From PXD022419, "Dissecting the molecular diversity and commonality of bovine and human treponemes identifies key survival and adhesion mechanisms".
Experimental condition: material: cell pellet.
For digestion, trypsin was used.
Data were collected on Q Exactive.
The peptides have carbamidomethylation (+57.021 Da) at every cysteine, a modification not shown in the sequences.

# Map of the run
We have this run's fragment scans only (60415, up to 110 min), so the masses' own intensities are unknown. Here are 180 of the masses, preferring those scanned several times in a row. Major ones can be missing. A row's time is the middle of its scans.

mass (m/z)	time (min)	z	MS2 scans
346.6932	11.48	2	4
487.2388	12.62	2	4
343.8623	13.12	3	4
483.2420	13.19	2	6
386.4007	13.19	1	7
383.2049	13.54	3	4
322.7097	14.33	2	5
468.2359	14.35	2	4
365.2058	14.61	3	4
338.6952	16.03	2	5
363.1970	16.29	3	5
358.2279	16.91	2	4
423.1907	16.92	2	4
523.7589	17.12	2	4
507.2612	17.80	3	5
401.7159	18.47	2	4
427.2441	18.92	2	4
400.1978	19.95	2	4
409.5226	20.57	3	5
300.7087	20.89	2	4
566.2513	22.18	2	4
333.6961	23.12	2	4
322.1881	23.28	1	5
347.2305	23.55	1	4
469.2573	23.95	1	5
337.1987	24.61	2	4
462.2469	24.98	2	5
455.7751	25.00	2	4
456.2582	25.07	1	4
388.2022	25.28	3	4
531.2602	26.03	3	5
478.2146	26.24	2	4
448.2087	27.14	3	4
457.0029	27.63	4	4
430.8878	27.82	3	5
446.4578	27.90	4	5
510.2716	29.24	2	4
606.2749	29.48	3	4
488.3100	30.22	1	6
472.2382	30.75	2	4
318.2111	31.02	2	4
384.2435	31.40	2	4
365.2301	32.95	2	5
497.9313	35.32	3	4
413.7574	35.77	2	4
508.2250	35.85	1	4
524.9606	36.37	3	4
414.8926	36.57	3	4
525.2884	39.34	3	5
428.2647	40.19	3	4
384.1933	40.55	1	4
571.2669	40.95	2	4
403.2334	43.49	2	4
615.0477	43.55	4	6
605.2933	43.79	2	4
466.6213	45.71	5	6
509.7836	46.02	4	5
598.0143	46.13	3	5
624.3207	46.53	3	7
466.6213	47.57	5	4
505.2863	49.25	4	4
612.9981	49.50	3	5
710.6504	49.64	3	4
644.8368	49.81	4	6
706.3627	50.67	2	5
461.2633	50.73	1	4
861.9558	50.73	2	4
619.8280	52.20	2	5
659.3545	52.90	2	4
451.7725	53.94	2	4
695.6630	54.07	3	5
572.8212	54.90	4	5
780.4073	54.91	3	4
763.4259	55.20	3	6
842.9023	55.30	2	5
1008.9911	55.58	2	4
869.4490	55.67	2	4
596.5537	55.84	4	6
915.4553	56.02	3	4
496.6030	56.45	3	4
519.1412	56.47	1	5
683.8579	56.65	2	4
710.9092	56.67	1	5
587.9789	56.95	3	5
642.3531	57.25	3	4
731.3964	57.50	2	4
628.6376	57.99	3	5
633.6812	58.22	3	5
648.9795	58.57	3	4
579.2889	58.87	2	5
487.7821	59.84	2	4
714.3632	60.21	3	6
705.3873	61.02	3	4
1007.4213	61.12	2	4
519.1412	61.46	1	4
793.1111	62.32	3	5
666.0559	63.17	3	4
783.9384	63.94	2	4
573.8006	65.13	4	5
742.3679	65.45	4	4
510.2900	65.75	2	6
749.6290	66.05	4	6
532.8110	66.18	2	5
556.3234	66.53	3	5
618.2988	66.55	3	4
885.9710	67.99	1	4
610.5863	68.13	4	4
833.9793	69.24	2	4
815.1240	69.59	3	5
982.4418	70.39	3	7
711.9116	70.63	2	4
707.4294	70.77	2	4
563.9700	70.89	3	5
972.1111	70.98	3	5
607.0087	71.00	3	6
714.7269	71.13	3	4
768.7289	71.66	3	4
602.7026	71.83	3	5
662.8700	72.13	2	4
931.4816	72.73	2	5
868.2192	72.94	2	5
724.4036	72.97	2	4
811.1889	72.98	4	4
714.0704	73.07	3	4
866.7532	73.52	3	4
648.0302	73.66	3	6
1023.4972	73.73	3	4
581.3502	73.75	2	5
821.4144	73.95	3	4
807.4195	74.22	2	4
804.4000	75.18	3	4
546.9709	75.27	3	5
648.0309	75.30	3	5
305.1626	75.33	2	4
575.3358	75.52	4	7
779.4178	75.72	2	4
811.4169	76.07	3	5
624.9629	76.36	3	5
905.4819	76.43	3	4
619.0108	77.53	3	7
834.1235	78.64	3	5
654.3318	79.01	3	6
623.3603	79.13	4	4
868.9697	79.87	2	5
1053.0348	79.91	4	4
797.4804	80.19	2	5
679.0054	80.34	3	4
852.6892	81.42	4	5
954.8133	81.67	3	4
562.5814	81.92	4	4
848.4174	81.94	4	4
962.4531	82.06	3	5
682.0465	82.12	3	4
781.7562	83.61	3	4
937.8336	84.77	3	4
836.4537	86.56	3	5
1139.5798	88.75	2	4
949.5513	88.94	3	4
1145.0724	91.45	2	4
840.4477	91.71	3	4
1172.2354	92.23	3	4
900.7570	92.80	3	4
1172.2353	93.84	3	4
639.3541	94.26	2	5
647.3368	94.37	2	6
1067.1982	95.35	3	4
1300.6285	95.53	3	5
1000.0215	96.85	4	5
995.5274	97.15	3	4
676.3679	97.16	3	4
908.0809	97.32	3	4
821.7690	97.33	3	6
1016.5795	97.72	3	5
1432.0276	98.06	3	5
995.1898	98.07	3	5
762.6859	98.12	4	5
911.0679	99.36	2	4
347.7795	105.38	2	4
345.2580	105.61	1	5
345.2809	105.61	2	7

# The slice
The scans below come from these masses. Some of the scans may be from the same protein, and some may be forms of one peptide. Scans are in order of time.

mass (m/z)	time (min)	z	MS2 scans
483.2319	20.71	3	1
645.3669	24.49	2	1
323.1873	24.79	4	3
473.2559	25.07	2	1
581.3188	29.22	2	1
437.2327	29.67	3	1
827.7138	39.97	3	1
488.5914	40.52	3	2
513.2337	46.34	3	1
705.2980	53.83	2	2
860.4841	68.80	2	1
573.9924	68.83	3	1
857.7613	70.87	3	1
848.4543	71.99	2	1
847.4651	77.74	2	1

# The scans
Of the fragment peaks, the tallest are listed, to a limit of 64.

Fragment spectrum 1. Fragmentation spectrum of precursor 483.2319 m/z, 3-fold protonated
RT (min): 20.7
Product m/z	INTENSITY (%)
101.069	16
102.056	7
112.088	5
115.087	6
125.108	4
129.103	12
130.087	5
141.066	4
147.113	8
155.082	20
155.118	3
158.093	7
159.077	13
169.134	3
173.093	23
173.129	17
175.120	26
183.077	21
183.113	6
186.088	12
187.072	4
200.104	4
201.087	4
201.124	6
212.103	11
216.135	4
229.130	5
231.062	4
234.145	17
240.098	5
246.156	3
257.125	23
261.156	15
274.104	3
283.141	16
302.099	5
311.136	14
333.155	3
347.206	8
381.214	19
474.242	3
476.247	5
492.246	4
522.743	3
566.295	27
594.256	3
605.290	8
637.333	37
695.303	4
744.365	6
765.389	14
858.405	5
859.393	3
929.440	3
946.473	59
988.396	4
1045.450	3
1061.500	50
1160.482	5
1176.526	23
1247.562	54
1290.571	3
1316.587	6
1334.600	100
Fragment assignments:
y12+: 1334.600
y8+: 946.473
y11+: 1247.562
y9+: 1061.500
y1+: 175.120
int. TA: 173.093
y10+: 1176.526
int. TA-H2O: 155.082
a2+: 173.129
int. SA: 159.077
int. AN: 186.088
y3+: 347.206
y5+: 605.290
y1-NH3+: 158.093
imm(E): 102.056
y6-NH3+: 744.365
y12-H2O+: 1316.587
b2-H2O+: 183.113
b2+: 201.124
y4+: 476.247
y2-NH3+: 229.130
imm(R-NH3): 112.088
int. ADD: 302.099
y7-NH3+: 858.405
int. AD: 187.072
int. SA-H2O: 141.066
int. DD: 231.062
y2+: 246.156
int. SAD: 274.104
y9-NH3++: 522.743
y8-NH3+: 929.440
Likeliest peptide: LSADDANREETAR (almost certain, 99%)
Protein: Glutamyl-tRNA(Gln) amidotransferase subunit C (gatC, A0A0B7GSW9, Treponema phagedenis)

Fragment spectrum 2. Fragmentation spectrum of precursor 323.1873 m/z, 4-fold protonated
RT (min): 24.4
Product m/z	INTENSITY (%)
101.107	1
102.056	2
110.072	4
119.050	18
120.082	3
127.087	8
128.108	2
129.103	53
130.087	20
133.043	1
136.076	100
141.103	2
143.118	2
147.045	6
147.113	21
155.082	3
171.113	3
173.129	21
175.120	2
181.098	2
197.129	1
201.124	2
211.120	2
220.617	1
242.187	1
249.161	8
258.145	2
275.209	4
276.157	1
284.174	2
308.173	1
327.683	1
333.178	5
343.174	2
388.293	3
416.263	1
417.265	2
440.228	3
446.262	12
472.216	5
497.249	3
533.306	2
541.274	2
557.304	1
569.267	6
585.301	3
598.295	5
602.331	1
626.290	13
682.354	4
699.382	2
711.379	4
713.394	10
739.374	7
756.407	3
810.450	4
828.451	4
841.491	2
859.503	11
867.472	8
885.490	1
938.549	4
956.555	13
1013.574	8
Fragment assignments: no ion series assigned
Likeliest peptide: no confident match

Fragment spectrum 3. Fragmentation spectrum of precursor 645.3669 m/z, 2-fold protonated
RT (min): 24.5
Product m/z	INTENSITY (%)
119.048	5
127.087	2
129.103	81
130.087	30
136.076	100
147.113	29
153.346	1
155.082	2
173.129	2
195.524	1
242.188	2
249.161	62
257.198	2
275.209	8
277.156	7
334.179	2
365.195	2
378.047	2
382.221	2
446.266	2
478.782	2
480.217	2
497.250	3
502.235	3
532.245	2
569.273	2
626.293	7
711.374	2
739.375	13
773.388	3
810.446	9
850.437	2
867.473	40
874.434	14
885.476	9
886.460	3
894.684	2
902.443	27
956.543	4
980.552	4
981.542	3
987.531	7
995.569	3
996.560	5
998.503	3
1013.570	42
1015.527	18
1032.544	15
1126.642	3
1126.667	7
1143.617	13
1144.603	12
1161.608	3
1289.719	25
Fragment assignments:
imm(Y): 136.076
y1-H2O+: 129.103
a2+: 249.161
y9+: 1013.570
y1-NH3+: 130.087
y1+: 147.113
b8+: 902.443
p+: 1289.719
b9+: 1015.527
b10+: 1143.617
y2+: 275.209
a9+: 987.531
y10+: 1126.667
b2+: 277.156
y9-NH3+: 996.560
y8+: 956.543
b7+: 773.388
y9-H2O+: 995.569
b9-NH3+: 998.503
int. PARDE: 569.273
int. GPAR: 382.221
int. GP-CO: 127.087
y8++: 478.782
int. GP: 155.082
int. LK: 242.188
b3+: 334.179
y2-H2O+: 257.198
Likeliest peptide: YLGPARDELKK (almost certain, 99%)
Protein: Class II fructose-1,6-bisphosphate aldolase (fba, A0A0B7GVL6, Treponema phagedenis)

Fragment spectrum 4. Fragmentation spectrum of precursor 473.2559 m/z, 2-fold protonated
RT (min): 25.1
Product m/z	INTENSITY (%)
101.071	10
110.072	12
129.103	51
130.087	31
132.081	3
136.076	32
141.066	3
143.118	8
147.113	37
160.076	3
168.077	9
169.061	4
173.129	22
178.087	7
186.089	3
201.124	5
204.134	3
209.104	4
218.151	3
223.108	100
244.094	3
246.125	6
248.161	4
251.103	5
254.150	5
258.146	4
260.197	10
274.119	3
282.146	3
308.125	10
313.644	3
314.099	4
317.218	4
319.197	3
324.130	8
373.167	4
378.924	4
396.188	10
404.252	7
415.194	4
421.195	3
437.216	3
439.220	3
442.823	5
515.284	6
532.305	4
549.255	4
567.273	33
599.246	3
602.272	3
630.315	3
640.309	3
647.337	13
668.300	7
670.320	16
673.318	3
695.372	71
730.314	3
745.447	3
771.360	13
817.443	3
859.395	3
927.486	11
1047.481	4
Fragment assignments:
y1-H2O+: 129.103
y1+: 147.113
y1-NH3+: 130.087
y6+: 647.337
b4-H2O+: 396.188
y2+: 260.197
a1+: 101.071
b2-H2O+: 168.077
y4+: 404.252
b7-H2O+: 668.300
y5-NH3+: 515.284
b2-NH3+: 169.061
y3+: 317.218
y5+: 532.305
y5-NH3++: 258.146
y8+: 817.443
b3-NH3+: 282.146
b2+: 186.089
y6-NH3+: 630.315
Likeliest peptide: QGIDQSGLK (almost certain, 99%)
Protein: Glutamyl-tRNA(Gln) amidotransferase subunit C (gatC, A0A0B7GSW9, Treponema phagedenis)
Another precursor seems to contribute: HADISSSGLDDTAK (3+), giving b2+ 209.104, y2+ 218.151, y3+ 319.197, b3+ 324.130, b4+ 437.216, y5+ 549.255

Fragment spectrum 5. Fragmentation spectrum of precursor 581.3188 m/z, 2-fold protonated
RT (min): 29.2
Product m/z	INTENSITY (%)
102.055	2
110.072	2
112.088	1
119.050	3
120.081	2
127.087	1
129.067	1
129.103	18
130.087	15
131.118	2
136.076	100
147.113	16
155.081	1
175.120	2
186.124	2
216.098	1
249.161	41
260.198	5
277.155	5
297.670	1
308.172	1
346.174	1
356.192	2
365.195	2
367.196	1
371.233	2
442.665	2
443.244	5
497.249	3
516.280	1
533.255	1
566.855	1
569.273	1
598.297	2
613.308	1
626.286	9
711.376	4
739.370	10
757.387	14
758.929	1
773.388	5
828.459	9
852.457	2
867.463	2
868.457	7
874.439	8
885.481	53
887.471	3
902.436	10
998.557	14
Compared with scan 3, the neutral mass is about 128.10 Da lighter. Shared peaks include that scan's b2+, b7+, b8+ and y1+. Shifted by that mass: scan 3's y8+ to 828.459 (y7+ here), y9+ to 885.481 (y8+ here), y10+ to 998.557 (y9+ here).
Fragment assignments:
imm(Y): 136.076
y8+: 885.481
a2+: 249.161
y1-H2O+: 129.103
y1+: 147.113
y1-NH3+: 130.087
y9+: 998.557
b8+: 902.436
y7+: 828.459
a8+: 874.439
y8-NH3+: 868.457
y2+: 260.198
b2+: 277.155
y8++: 443.244
b7+: 773.388
y8-H2O+: 867.463
y3-H2O+: 371.233
imm(E): 102.055
int. GP: 155.081
int. GP-CO: 127.087
imm(R-NH3): 112.088
Likeliest peptide: YLGPARDELK (almost certain, 99%)
Protein: Class II fructose-1,6-bisphosphate aldolase (fba, A0A0B7GVL6, Treponema phagedenis)

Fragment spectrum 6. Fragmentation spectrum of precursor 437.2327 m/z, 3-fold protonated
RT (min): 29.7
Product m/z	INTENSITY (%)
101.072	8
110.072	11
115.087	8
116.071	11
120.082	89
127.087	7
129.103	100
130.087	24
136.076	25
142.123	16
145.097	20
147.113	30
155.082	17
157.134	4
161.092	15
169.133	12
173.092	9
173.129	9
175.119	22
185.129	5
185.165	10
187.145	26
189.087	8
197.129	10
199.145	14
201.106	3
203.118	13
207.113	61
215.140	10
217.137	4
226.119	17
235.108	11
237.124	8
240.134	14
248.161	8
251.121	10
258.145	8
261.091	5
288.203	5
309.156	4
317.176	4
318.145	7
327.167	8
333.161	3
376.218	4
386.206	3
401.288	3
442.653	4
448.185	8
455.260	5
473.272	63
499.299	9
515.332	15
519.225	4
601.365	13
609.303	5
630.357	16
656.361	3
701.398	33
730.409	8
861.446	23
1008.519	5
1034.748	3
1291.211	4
Fragment assignments:
y1-H2O+: 129.103
imm(F): 120.082
y5+: 473.272
y1+: 147.113
a2+: 187.145
y1-NH3+: 130.087
y8+: 861.446
int. PGA: 226.119
y6+: 601.365
y2-NH3++: 116.071
b2-H2O+: 197.129
b2+: 215.140
y2+: 248.161
int. PGAT: 327.167
y7+: 730.409
y5-H2O+: 455.260
y9+: 1008.519
y4+: 376.218
Likeliest peptide: ITSFMEKPGATK (almost certain, 99%)
Protein: Glucose-1-phosphate adenylyltransferase (FUT82_15970, A0AAE6IW74, Treponema phagedenis)
Another precursor seems to contribute: ATADNILR (2+), giving b2+ 173.092, y1+ 175.119, y2+ 288.203, y3+ 401.288, y4+ 515.332, y5+ 630.357, y6+ 701.398

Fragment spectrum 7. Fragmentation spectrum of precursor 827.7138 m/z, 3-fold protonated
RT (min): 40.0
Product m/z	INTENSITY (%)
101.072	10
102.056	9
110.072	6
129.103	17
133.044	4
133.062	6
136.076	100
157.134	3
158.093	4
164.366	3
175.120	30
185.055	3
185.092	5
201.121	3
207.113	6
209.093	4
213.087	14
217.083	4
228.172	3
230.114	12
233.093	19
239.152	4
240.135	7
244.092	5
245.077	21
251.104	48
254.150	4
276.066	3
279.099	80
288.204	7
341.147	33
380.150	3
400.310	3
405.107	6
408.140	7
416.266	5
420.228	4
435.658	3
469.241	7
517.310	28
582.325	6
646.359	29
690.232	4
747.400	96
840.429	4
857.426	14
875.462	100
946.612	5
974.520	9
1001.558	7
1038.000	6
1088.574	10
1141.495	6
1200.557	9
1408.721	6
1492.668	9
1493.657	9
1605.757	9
Fragment assignments:
imm(Y): 136.076
y7+: 875.462
y6+: 747.400
b2+: 279.099
a2+: 251.104
int. PDQ: 341.147
y1+: 175.120
y5+: 646.359
y4+: 517.310
int. DE: 245.077
int. PD: 213.087
int. QT: 230.114
y9+: 1088.574
imm(Q): 101.072
y8+: 974.520
imm(E): 102.056
y13+: 1605.757
y12+: 1492.668
y2+: 288.204
b3+: 408.140
int. PDQK: 469.241
int. PDQKL: 582.325
int. CDE: 405.107
int. DQ: 244.092
int. PD-CO: 185.092
y3+: 416.266
int. DE-CO: 217.083
imm(C(cam)): 133.044
y1-NH3+: 158.093
a3+: 380.150
int. CD: 276.066
Likeliest peptide: YDEPDQKLCDENVQTETQLR (almost certain, 99%)
Protein: Glutamyl-tRNA(Gln) amidotransferase subunit C (gatC, A0A0B7GSW9, Treponema phagedenis)

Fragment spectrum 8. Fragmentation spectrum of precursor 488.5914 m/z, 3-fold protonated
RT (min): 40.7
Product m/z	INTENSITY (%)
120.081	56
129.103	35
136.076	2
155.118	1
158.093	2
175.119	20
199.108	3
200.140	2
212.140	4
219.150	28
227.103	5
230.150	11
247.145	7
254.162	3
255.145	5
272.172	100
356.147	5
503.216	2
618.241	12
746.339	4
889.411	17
Fragment assignments:
y2+: 272.172
imm(F): 120.081
a2+: 219.150
y1+: 175.119
y7+: 889.411
int. PEEFD: 618.241
int. TK: 230.150
b2+: 247.145
int. PEE: 356.147
y2-NH3+: 255.145
int. PE: 227.103
int. TK-H2O: 212.140
int. PE-CO: 199.108
y2-H2O+: 254.162
y1-NH3+: 158.093
int. PEEF: 503.216
Likeliest peptide: VFVTKPEEFDPR (highly likely, 90%)
Protein: Class II fructose-1,6-bisphosphate aldolase (fba, A0A0B7GVL6, Treponema phagedenis)

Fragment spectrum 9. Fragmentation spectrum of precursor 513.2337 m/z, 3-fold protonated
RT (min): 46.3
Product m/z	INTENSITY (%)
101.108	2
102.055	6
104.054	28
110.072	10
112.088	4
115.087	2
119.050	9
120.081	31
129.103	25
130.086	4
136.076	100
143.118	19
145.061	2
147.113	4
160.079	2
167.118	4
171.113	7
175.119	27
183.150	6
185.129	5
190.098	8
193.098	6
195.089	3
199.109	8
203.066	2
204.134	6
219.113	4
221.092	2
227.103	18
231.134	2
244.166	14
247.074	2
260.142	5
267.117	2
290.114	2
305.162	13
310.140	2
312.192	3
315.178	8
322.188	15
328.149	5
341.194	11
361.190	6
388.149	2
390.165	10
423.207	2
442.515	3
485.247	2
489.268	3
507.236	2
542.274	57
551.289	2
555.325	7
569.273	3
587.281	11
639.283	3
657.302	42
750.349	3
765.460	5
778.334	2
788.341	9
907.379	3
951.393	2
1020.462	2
Fragment assignments:
imm(Y): 136.076
y4+: 542.274
y5+: 657.302
imm(F): 120.081
imm(M): 104.054
y1+: 175.119
int. PE: 227.103
y2+: 322.188
y2-NH3+: 305.162
b5+: 587.281
int. PEY: 390.165
y6+: 788.341
int. TP: 199.109
int. TP-CO: 171.113
int. GY-CO: 193.098
imm(E): 102.055
b3+: 361.190
b2+: 260.142
int. TPE: 328.149
imm(R-NH3): 112.088
y5-H2O+: 639.283
b6+: 750.349
b5-H2O+: 569.273
y3+: 485.247
int. TPE-H2O: 310.140
a1+: 101.108
y7+: 951.393
p-H2O+++: 507.236
int. MD: 247.074
int. GY: 221.092
Likeliest peptide: KMTPEYMDGYFR (almost certain, 99%)
Protein: Glutamyl-tRNA(Gln) amidotransferase subunit C (gatC, A0A0B7GSW9, Treponema phagedenis)

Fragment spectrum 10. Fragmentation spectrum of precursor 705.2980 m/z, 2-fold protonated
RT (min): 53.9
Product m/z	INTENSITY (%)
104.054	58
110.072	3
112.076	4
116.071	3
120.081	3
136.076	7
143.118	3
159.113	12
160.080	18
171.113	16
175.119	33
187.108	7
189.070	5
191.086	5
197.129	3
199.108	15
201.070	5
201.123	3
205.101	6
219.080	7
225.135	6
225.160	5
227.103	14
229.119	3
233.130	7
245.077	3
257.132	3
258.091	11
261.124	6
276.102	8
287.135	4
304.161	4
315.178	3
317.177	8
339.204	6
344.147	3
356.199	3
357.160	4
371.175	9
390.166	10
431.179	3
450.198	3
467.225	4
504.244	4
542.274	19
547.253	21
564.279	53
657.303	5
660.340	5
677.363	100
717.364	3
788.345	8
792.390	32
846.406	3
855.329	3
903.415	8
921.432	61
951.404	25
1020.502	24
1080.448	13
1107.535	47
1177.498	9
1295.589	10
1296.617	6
Against scan 9, the neutral mass is about 128.10 Da lighter. Recurring here: scan 9's y1+, y4+, y5+, y6+ and y7+.
Fragment assignments:
imm(M): 104.054
y1+: 175.119
y7+: 951.404
y4+: 542.274
y8+: 1080.448
int. PEY: 390.166
y9+: 1177.498
y6+: 788.345
imm(Y): 136.076
a2+: 205.101
y5+: 657.303
imm(F): 120.081
Likeliest peptide: MTPEYMDGYFR (almost certain, 99%)
Protein: Glutamyl-tRNA(Gln) amidotransferase subunit C (gatC, A0A0B7GSW9, Treponema phagedenis)
Another precursor seems to contribute: LGMSVEDLPYER (2+), giving b2+ 171.113, y2+ 304.161, y3+ 467.225, y4+ 564.279, y5+ 677.363, y6+ 792.390, y7+ 921.432, y8+ 1020.502, y9+ 1107.535

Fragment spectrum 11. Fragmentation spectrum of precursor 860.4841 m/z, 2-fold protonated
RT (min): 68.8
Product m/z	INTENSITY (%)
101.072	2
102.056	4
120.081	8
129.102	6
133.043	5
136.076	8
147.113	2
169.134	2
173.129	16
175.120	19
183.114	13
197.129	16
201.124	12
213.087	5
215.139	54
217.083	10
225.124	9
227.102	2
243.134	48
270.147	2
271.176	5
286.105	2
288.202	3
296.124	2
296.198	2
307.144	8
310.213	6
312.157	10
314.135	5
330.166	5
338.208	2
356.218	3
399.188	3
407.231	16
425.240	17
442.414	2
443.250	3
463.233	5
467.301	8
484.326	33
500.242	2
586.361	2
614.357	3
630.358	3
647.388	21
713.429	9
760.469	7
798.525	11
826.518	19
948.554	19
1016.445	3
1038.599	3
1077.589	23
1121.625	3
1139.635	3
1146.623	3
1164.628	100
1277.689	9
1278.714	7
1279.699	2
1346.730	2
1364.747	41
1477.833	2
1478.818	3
Fragment assignments:
y10+: 1164.628
a2+: 215.139
b2+: 243.134
y12+: 1364.747
y4+: 484.326
y9+: 1077.589
y5+: 647.388
y8+: 948.554
y1+: 175.120
b4-H2O+: 425.240
int. PV: 197.129
int. IS-CO: 173.129
int. IS-H2O: 183.114
int. IS: 201.124
int. ISE-H2O: 312.157
int. SE: 217.083
b2-H2O+: 225.124
imm(Y): 136.076
y4-NH3+: 467.301
y6+: 760.469
int. PVL: 310.213
y2-NH3+: 271.176
int. ISE: 330.166
a1+: 102.056
y5-NH3+: 630.358
y2+: 288.202
b4+: 443.250
b3+: 356.218
y10-H2O+: 1146.623
y13+: 1477.833
b3-H2O+: 338.208
int. PV-CO: 169.134
y12-H2O+: 1346.730
Likeliest peptide: ELISISESTLYPVLR (almost certain, 99%)
Protein: PadR family transcriptional regulator (FUT82_04995, A0A0B7GRR5, Treponema phagedenis)

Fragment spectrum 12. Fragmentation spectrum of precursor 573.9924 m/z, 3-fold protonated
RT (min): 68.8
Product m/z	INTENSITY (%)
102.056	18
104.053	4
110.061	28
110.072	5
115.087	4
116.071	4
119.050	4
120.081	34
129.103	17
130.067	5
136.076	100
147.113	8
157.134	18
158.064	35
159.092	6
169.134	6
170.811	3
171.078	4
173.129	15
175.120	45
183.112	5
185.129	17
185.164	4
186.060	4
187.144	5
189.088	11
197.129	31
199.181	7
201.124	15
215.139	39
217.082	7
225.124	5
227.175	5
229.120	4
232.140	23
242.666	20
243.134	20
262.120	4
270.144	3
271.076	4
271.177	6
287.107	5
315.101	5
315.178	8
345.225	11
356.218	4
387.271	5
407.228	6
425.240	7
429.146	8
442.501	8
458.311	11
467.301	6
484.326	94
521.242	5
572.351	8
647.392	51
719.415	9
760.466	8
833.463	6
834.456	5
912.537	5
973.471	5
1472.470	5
The same neutral mass as scan 11, in a different charge state and at about the same time. Shared peaks include scan 11's b2+, b3+, y1+, y4+, y5+ and y6+.
Fragment assignments:
imm(Y): 136.076
y4+: 484.326
y5+: 647.392
y1+: 175.120
a2+: 215.139
int. PV: 197.129
y4++: 242.666
b2+: 243.134
a1+: 102.056
int. IS-CO: 173.129
int. IS: 201.124
int. ST: 189.088
y6+: 760.466
int. LI-CO: 199.181
int. SE: 217.082
b4-H2O+: 425.240
int. PV-CO: 169.134
y2-NH3+: 271.177
y4-NH3+: 467.301
y3+: 387.271
int. IS-H2O: 183.112
b2-H2O+: 225.124
int. LI: 227.175
int. ST-H2O: 171.078
b3+: 356.218
Likeliest peptide: ELISISESTLYPVLR (almost certain, 99%)
Protein: PadR family transcriptional regulator (FUT82_04995, A0A0B7GRR5, Treponema phagedenis)

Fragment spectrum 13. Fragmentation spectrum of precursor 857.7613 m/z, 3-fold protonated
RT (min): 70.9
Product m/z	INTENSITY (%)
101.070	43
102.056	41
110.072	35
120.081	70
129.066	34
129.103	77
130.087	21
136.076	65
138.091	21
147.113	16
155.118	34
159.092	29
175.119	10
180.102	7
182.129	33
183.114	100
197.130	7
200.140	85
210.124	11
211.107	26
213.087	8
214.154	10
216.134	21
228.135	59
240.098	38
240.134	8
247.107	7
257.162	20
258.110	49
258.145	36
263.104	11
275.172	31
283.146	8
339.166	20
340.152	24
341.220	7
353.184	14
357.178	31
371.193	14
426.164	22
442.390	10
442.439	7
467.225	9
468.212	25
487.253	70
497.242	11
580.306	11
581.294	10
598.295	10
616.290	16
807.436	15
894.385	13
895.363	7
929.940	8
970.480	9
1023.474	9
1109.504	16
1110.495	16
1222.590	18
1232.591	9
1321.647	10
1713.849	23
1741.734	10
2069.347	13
Fragment assignments:
a2+: 200.140
y1-H2O+: 129.103
imm(F): 120.081
y4+: 487.253
imm(Y): 136.076
b2+: 228.135
int. EQ: 258.110
a1+: 101.070
imm(E): 102.056
int. EQ-H2O: 240.098
y2-NH3+: 258.145
y2+: 275.172
b3+: 357.178
b2-NH3+: 211.107
b4-NH3+: 468.212
b3-NH3+: 340.152
int. YFD: 426.164
y1-NH3+: 130.087
y2++: 138.091
int. SK: 216.134
y2-H2O+: 257.162
b3-H2O+: 339.166
y10+: 1222.590
y1+: 147.113
y5+: 616.290
y9+: 1109.504
b7-H2O+: 807.436
int. EQI: 371.193
int. EQI-H2O: 353.184
y7+: 894.385
b2-H2O+: 210.124
int. FD: 263.104
b5-H2O+: 580.306
b5-NH3+: 581.294
y11+: 1321.647
b4-H2O+: 467.225
b10-H2O+: 1232.591
int. PD: 213.087
int. QIV: 341.220
Likeliest peptide: QVEQIVQYFDVLSKYDEPDQK (almost certain, 99%)
Protein: Glutamyl-tRNA(Gln) amidotransferase subunit C (gatC, A0A0B7GSW9, Treponema phagedenis)

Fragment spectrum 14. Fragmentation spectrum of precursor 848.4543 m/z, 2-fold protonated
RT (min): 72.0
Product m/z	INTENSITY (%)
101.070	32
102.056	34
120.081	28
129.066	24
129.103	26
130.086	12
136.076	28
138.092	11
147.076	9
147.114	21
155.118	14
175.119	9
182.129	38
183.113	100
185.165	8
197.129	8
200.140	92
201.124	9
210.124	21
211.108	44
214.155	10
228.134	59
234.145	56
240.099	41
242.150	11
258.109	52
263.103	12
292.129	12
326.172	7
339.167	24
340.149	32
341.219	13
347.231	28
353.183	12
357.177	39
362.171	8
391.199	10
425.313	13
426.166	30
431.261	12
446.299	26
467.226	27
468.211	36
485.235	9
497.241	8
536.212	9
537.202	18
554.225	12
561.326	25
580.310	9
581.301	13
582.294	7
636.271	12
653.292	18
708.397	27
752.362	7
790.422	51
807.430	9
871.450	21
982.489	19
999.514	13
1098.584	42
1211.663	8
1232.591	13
Against scan 13, this peptide measures about 875.37 Da lighter. Shared peaks include scan 13's b2+, b3+ and y1+. Moved by the same mass: scan 13's y10+ to 347.231 (y3+ here).
Fragment assignments:
int. LS-H2O: 183.113
a2+: 200.140
b2+: 228.134
y2+: 234.145
int. EQ: 258.109
b2-NH3+: 211.108
y9+: 1098.584
int. EQ-H2O: 240.099
b3+: 357.177
b4-NH3+: 468.211
imm(E): 102.056
b3-NH3+: 340.149
a1+: 101.070
int. YFD: 426.166
imm(Y): 136.076
imm(F): 120.081
y3+: 347.231
b4-H2O+: 467.226
y6+: 708.397
y4+: 446.299
y1-H2O+: 129.103
y5+: 561.326
b3-H2O+: 339.167
y7+: 871.450
y1+: 147.114
b2-H2O+: 210.124
y8-NH3+: 982.489
b10-H2O+: 1232.591
int. QIV: 341.219
y8+: 999.514
b5-NH3+: 581.301
int. QYFD: 554.225
int. FD: 263.103
y1-NH3+: 130.086
int. QY: 292.129
int. QI: 242.150
int. QI-CO: 214.155
int. VQY: 391.199
b4+: 485.235
b7-H2O+: 807.430
b5-H2O+: 580.310
int. LS: 201.124
y10+: 1211.663
int. FDV: 362.171
Likeliest peptide: QVEQIVQYFDVLSK (almost certain, 99%)
Protein: Glutamyl-tRNA(Gln) amidotransferase subunit C (gatC, A0A0B7GSW9, Treponema phagedenis)

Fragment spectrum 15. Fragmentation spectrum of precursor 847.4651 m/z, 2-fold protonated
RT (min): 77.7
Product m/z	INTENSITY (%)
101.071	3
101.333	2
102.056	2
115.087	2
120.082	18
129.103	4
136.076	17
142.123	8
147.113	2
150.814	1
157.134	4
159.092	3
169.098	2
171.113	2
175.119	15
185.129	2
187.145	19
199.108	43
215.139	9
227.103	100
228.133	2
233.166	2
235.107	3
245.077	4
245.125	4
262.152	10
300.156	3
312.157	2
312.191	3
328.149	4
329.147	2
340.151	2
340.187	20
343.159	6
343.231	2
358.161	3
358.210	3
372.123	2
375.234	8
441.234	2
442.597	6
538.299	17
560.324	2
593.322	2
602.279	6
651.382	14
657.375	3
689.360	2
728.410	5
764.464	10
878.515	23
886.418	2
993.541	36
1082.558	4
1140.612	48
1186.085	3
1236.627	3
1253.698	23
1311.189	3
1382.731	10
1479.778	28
Fragment assignments:
int. PE: 227.103
y9+: 1140.612
int. TP: 199.108
y8+: 993.541
y12+: 1479.778
y10+: 1253.698
y7+: 878.515
int. PEI: 340.187
a2+: 187.145
imm(F): 120.082
imm(Y): 136.076
y4+: 538.299
y1+: 175.119
y5+: 651.382
y11+: 1382.731
y2+: 262.152
y6+: 764.464
b2+: 215.139
y3+: 375.234
int. DNL: 343.159
int. PEIFD: 602.279
int. TPE: 328.149
y2-NH3+: 245.125
b3+: 312.191
y3-NH3+: 358.210
b4+: 441.234
int. NL: 228.133
imm(E): 102.056
int. TP-CO: 171.113
Likeliest peptide: ITPEIFDNLLYLSR (almost certain, 99%)
Protein: Glutamyl-tRNA(Gln) amidotransferase subunit C (gatC, A0A0B7GSW9, Treponema phagedenis)

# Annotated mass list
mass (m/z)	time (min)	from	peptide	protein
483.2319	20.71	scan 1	LSADDANREETAR	gatC
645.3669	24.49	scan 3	YLGPARDELKK	fba
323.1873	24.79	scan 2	unlabelled	-
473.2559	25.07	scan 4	QGIDQSGLK	gatC
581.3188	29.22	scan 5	YLGPARDELK	fba
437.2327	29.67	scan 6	ITSFMEKPGATK	Glucose-1-phosphate adenylyltransferase (A0AAE6IW74)
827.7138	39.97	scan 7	YDEPDQKLCDENVQTETQLR	gatC
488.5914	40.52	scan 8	VFVTKPEEFDPR	fba
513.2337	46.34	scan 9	KMTPEYMDGYFR	gatC
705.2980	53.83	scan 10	MTPEYMDGYFR	gatC
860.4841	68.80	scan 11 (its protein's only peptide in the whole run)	ELISISESTLYPVLR	PadR family transcriptional regulator (A0A0B7GRR5) (rests on one peptide)
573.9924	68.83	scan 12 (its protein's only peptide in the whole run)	ELISISESTLYPVLR	PadR family transcriptional regulator (A0A0B7GRR5) (rests on one peptide)
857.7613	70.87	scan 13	QVEQIVQYFDVLSKYDEPDQK	gatC
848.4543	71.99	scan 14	QVEQIVQYFDVLSK	gatC
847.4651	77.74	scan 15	ITPEIFDNLLYLSR	gatC

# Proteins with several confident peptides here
- Scans 1, 4, 7, 9, 10, 13, 14 and 15: 8 peptides of Glutamyl-tRNA(Gln) amidotransferase subunit C (gatC, A0A0B7GSW9, Treponema phagedenis). These scans cover residues 6-66 and 72-92 of its 101 residues.
- Scans 3, 5 and 8: 3 peptides of Class II fructose-1,6-bisphosphate aldolase (fba, A0A0B7GVL6, Treponema phagedenis). These scans cover residues 293-304 and 306-316 of its 332 residues.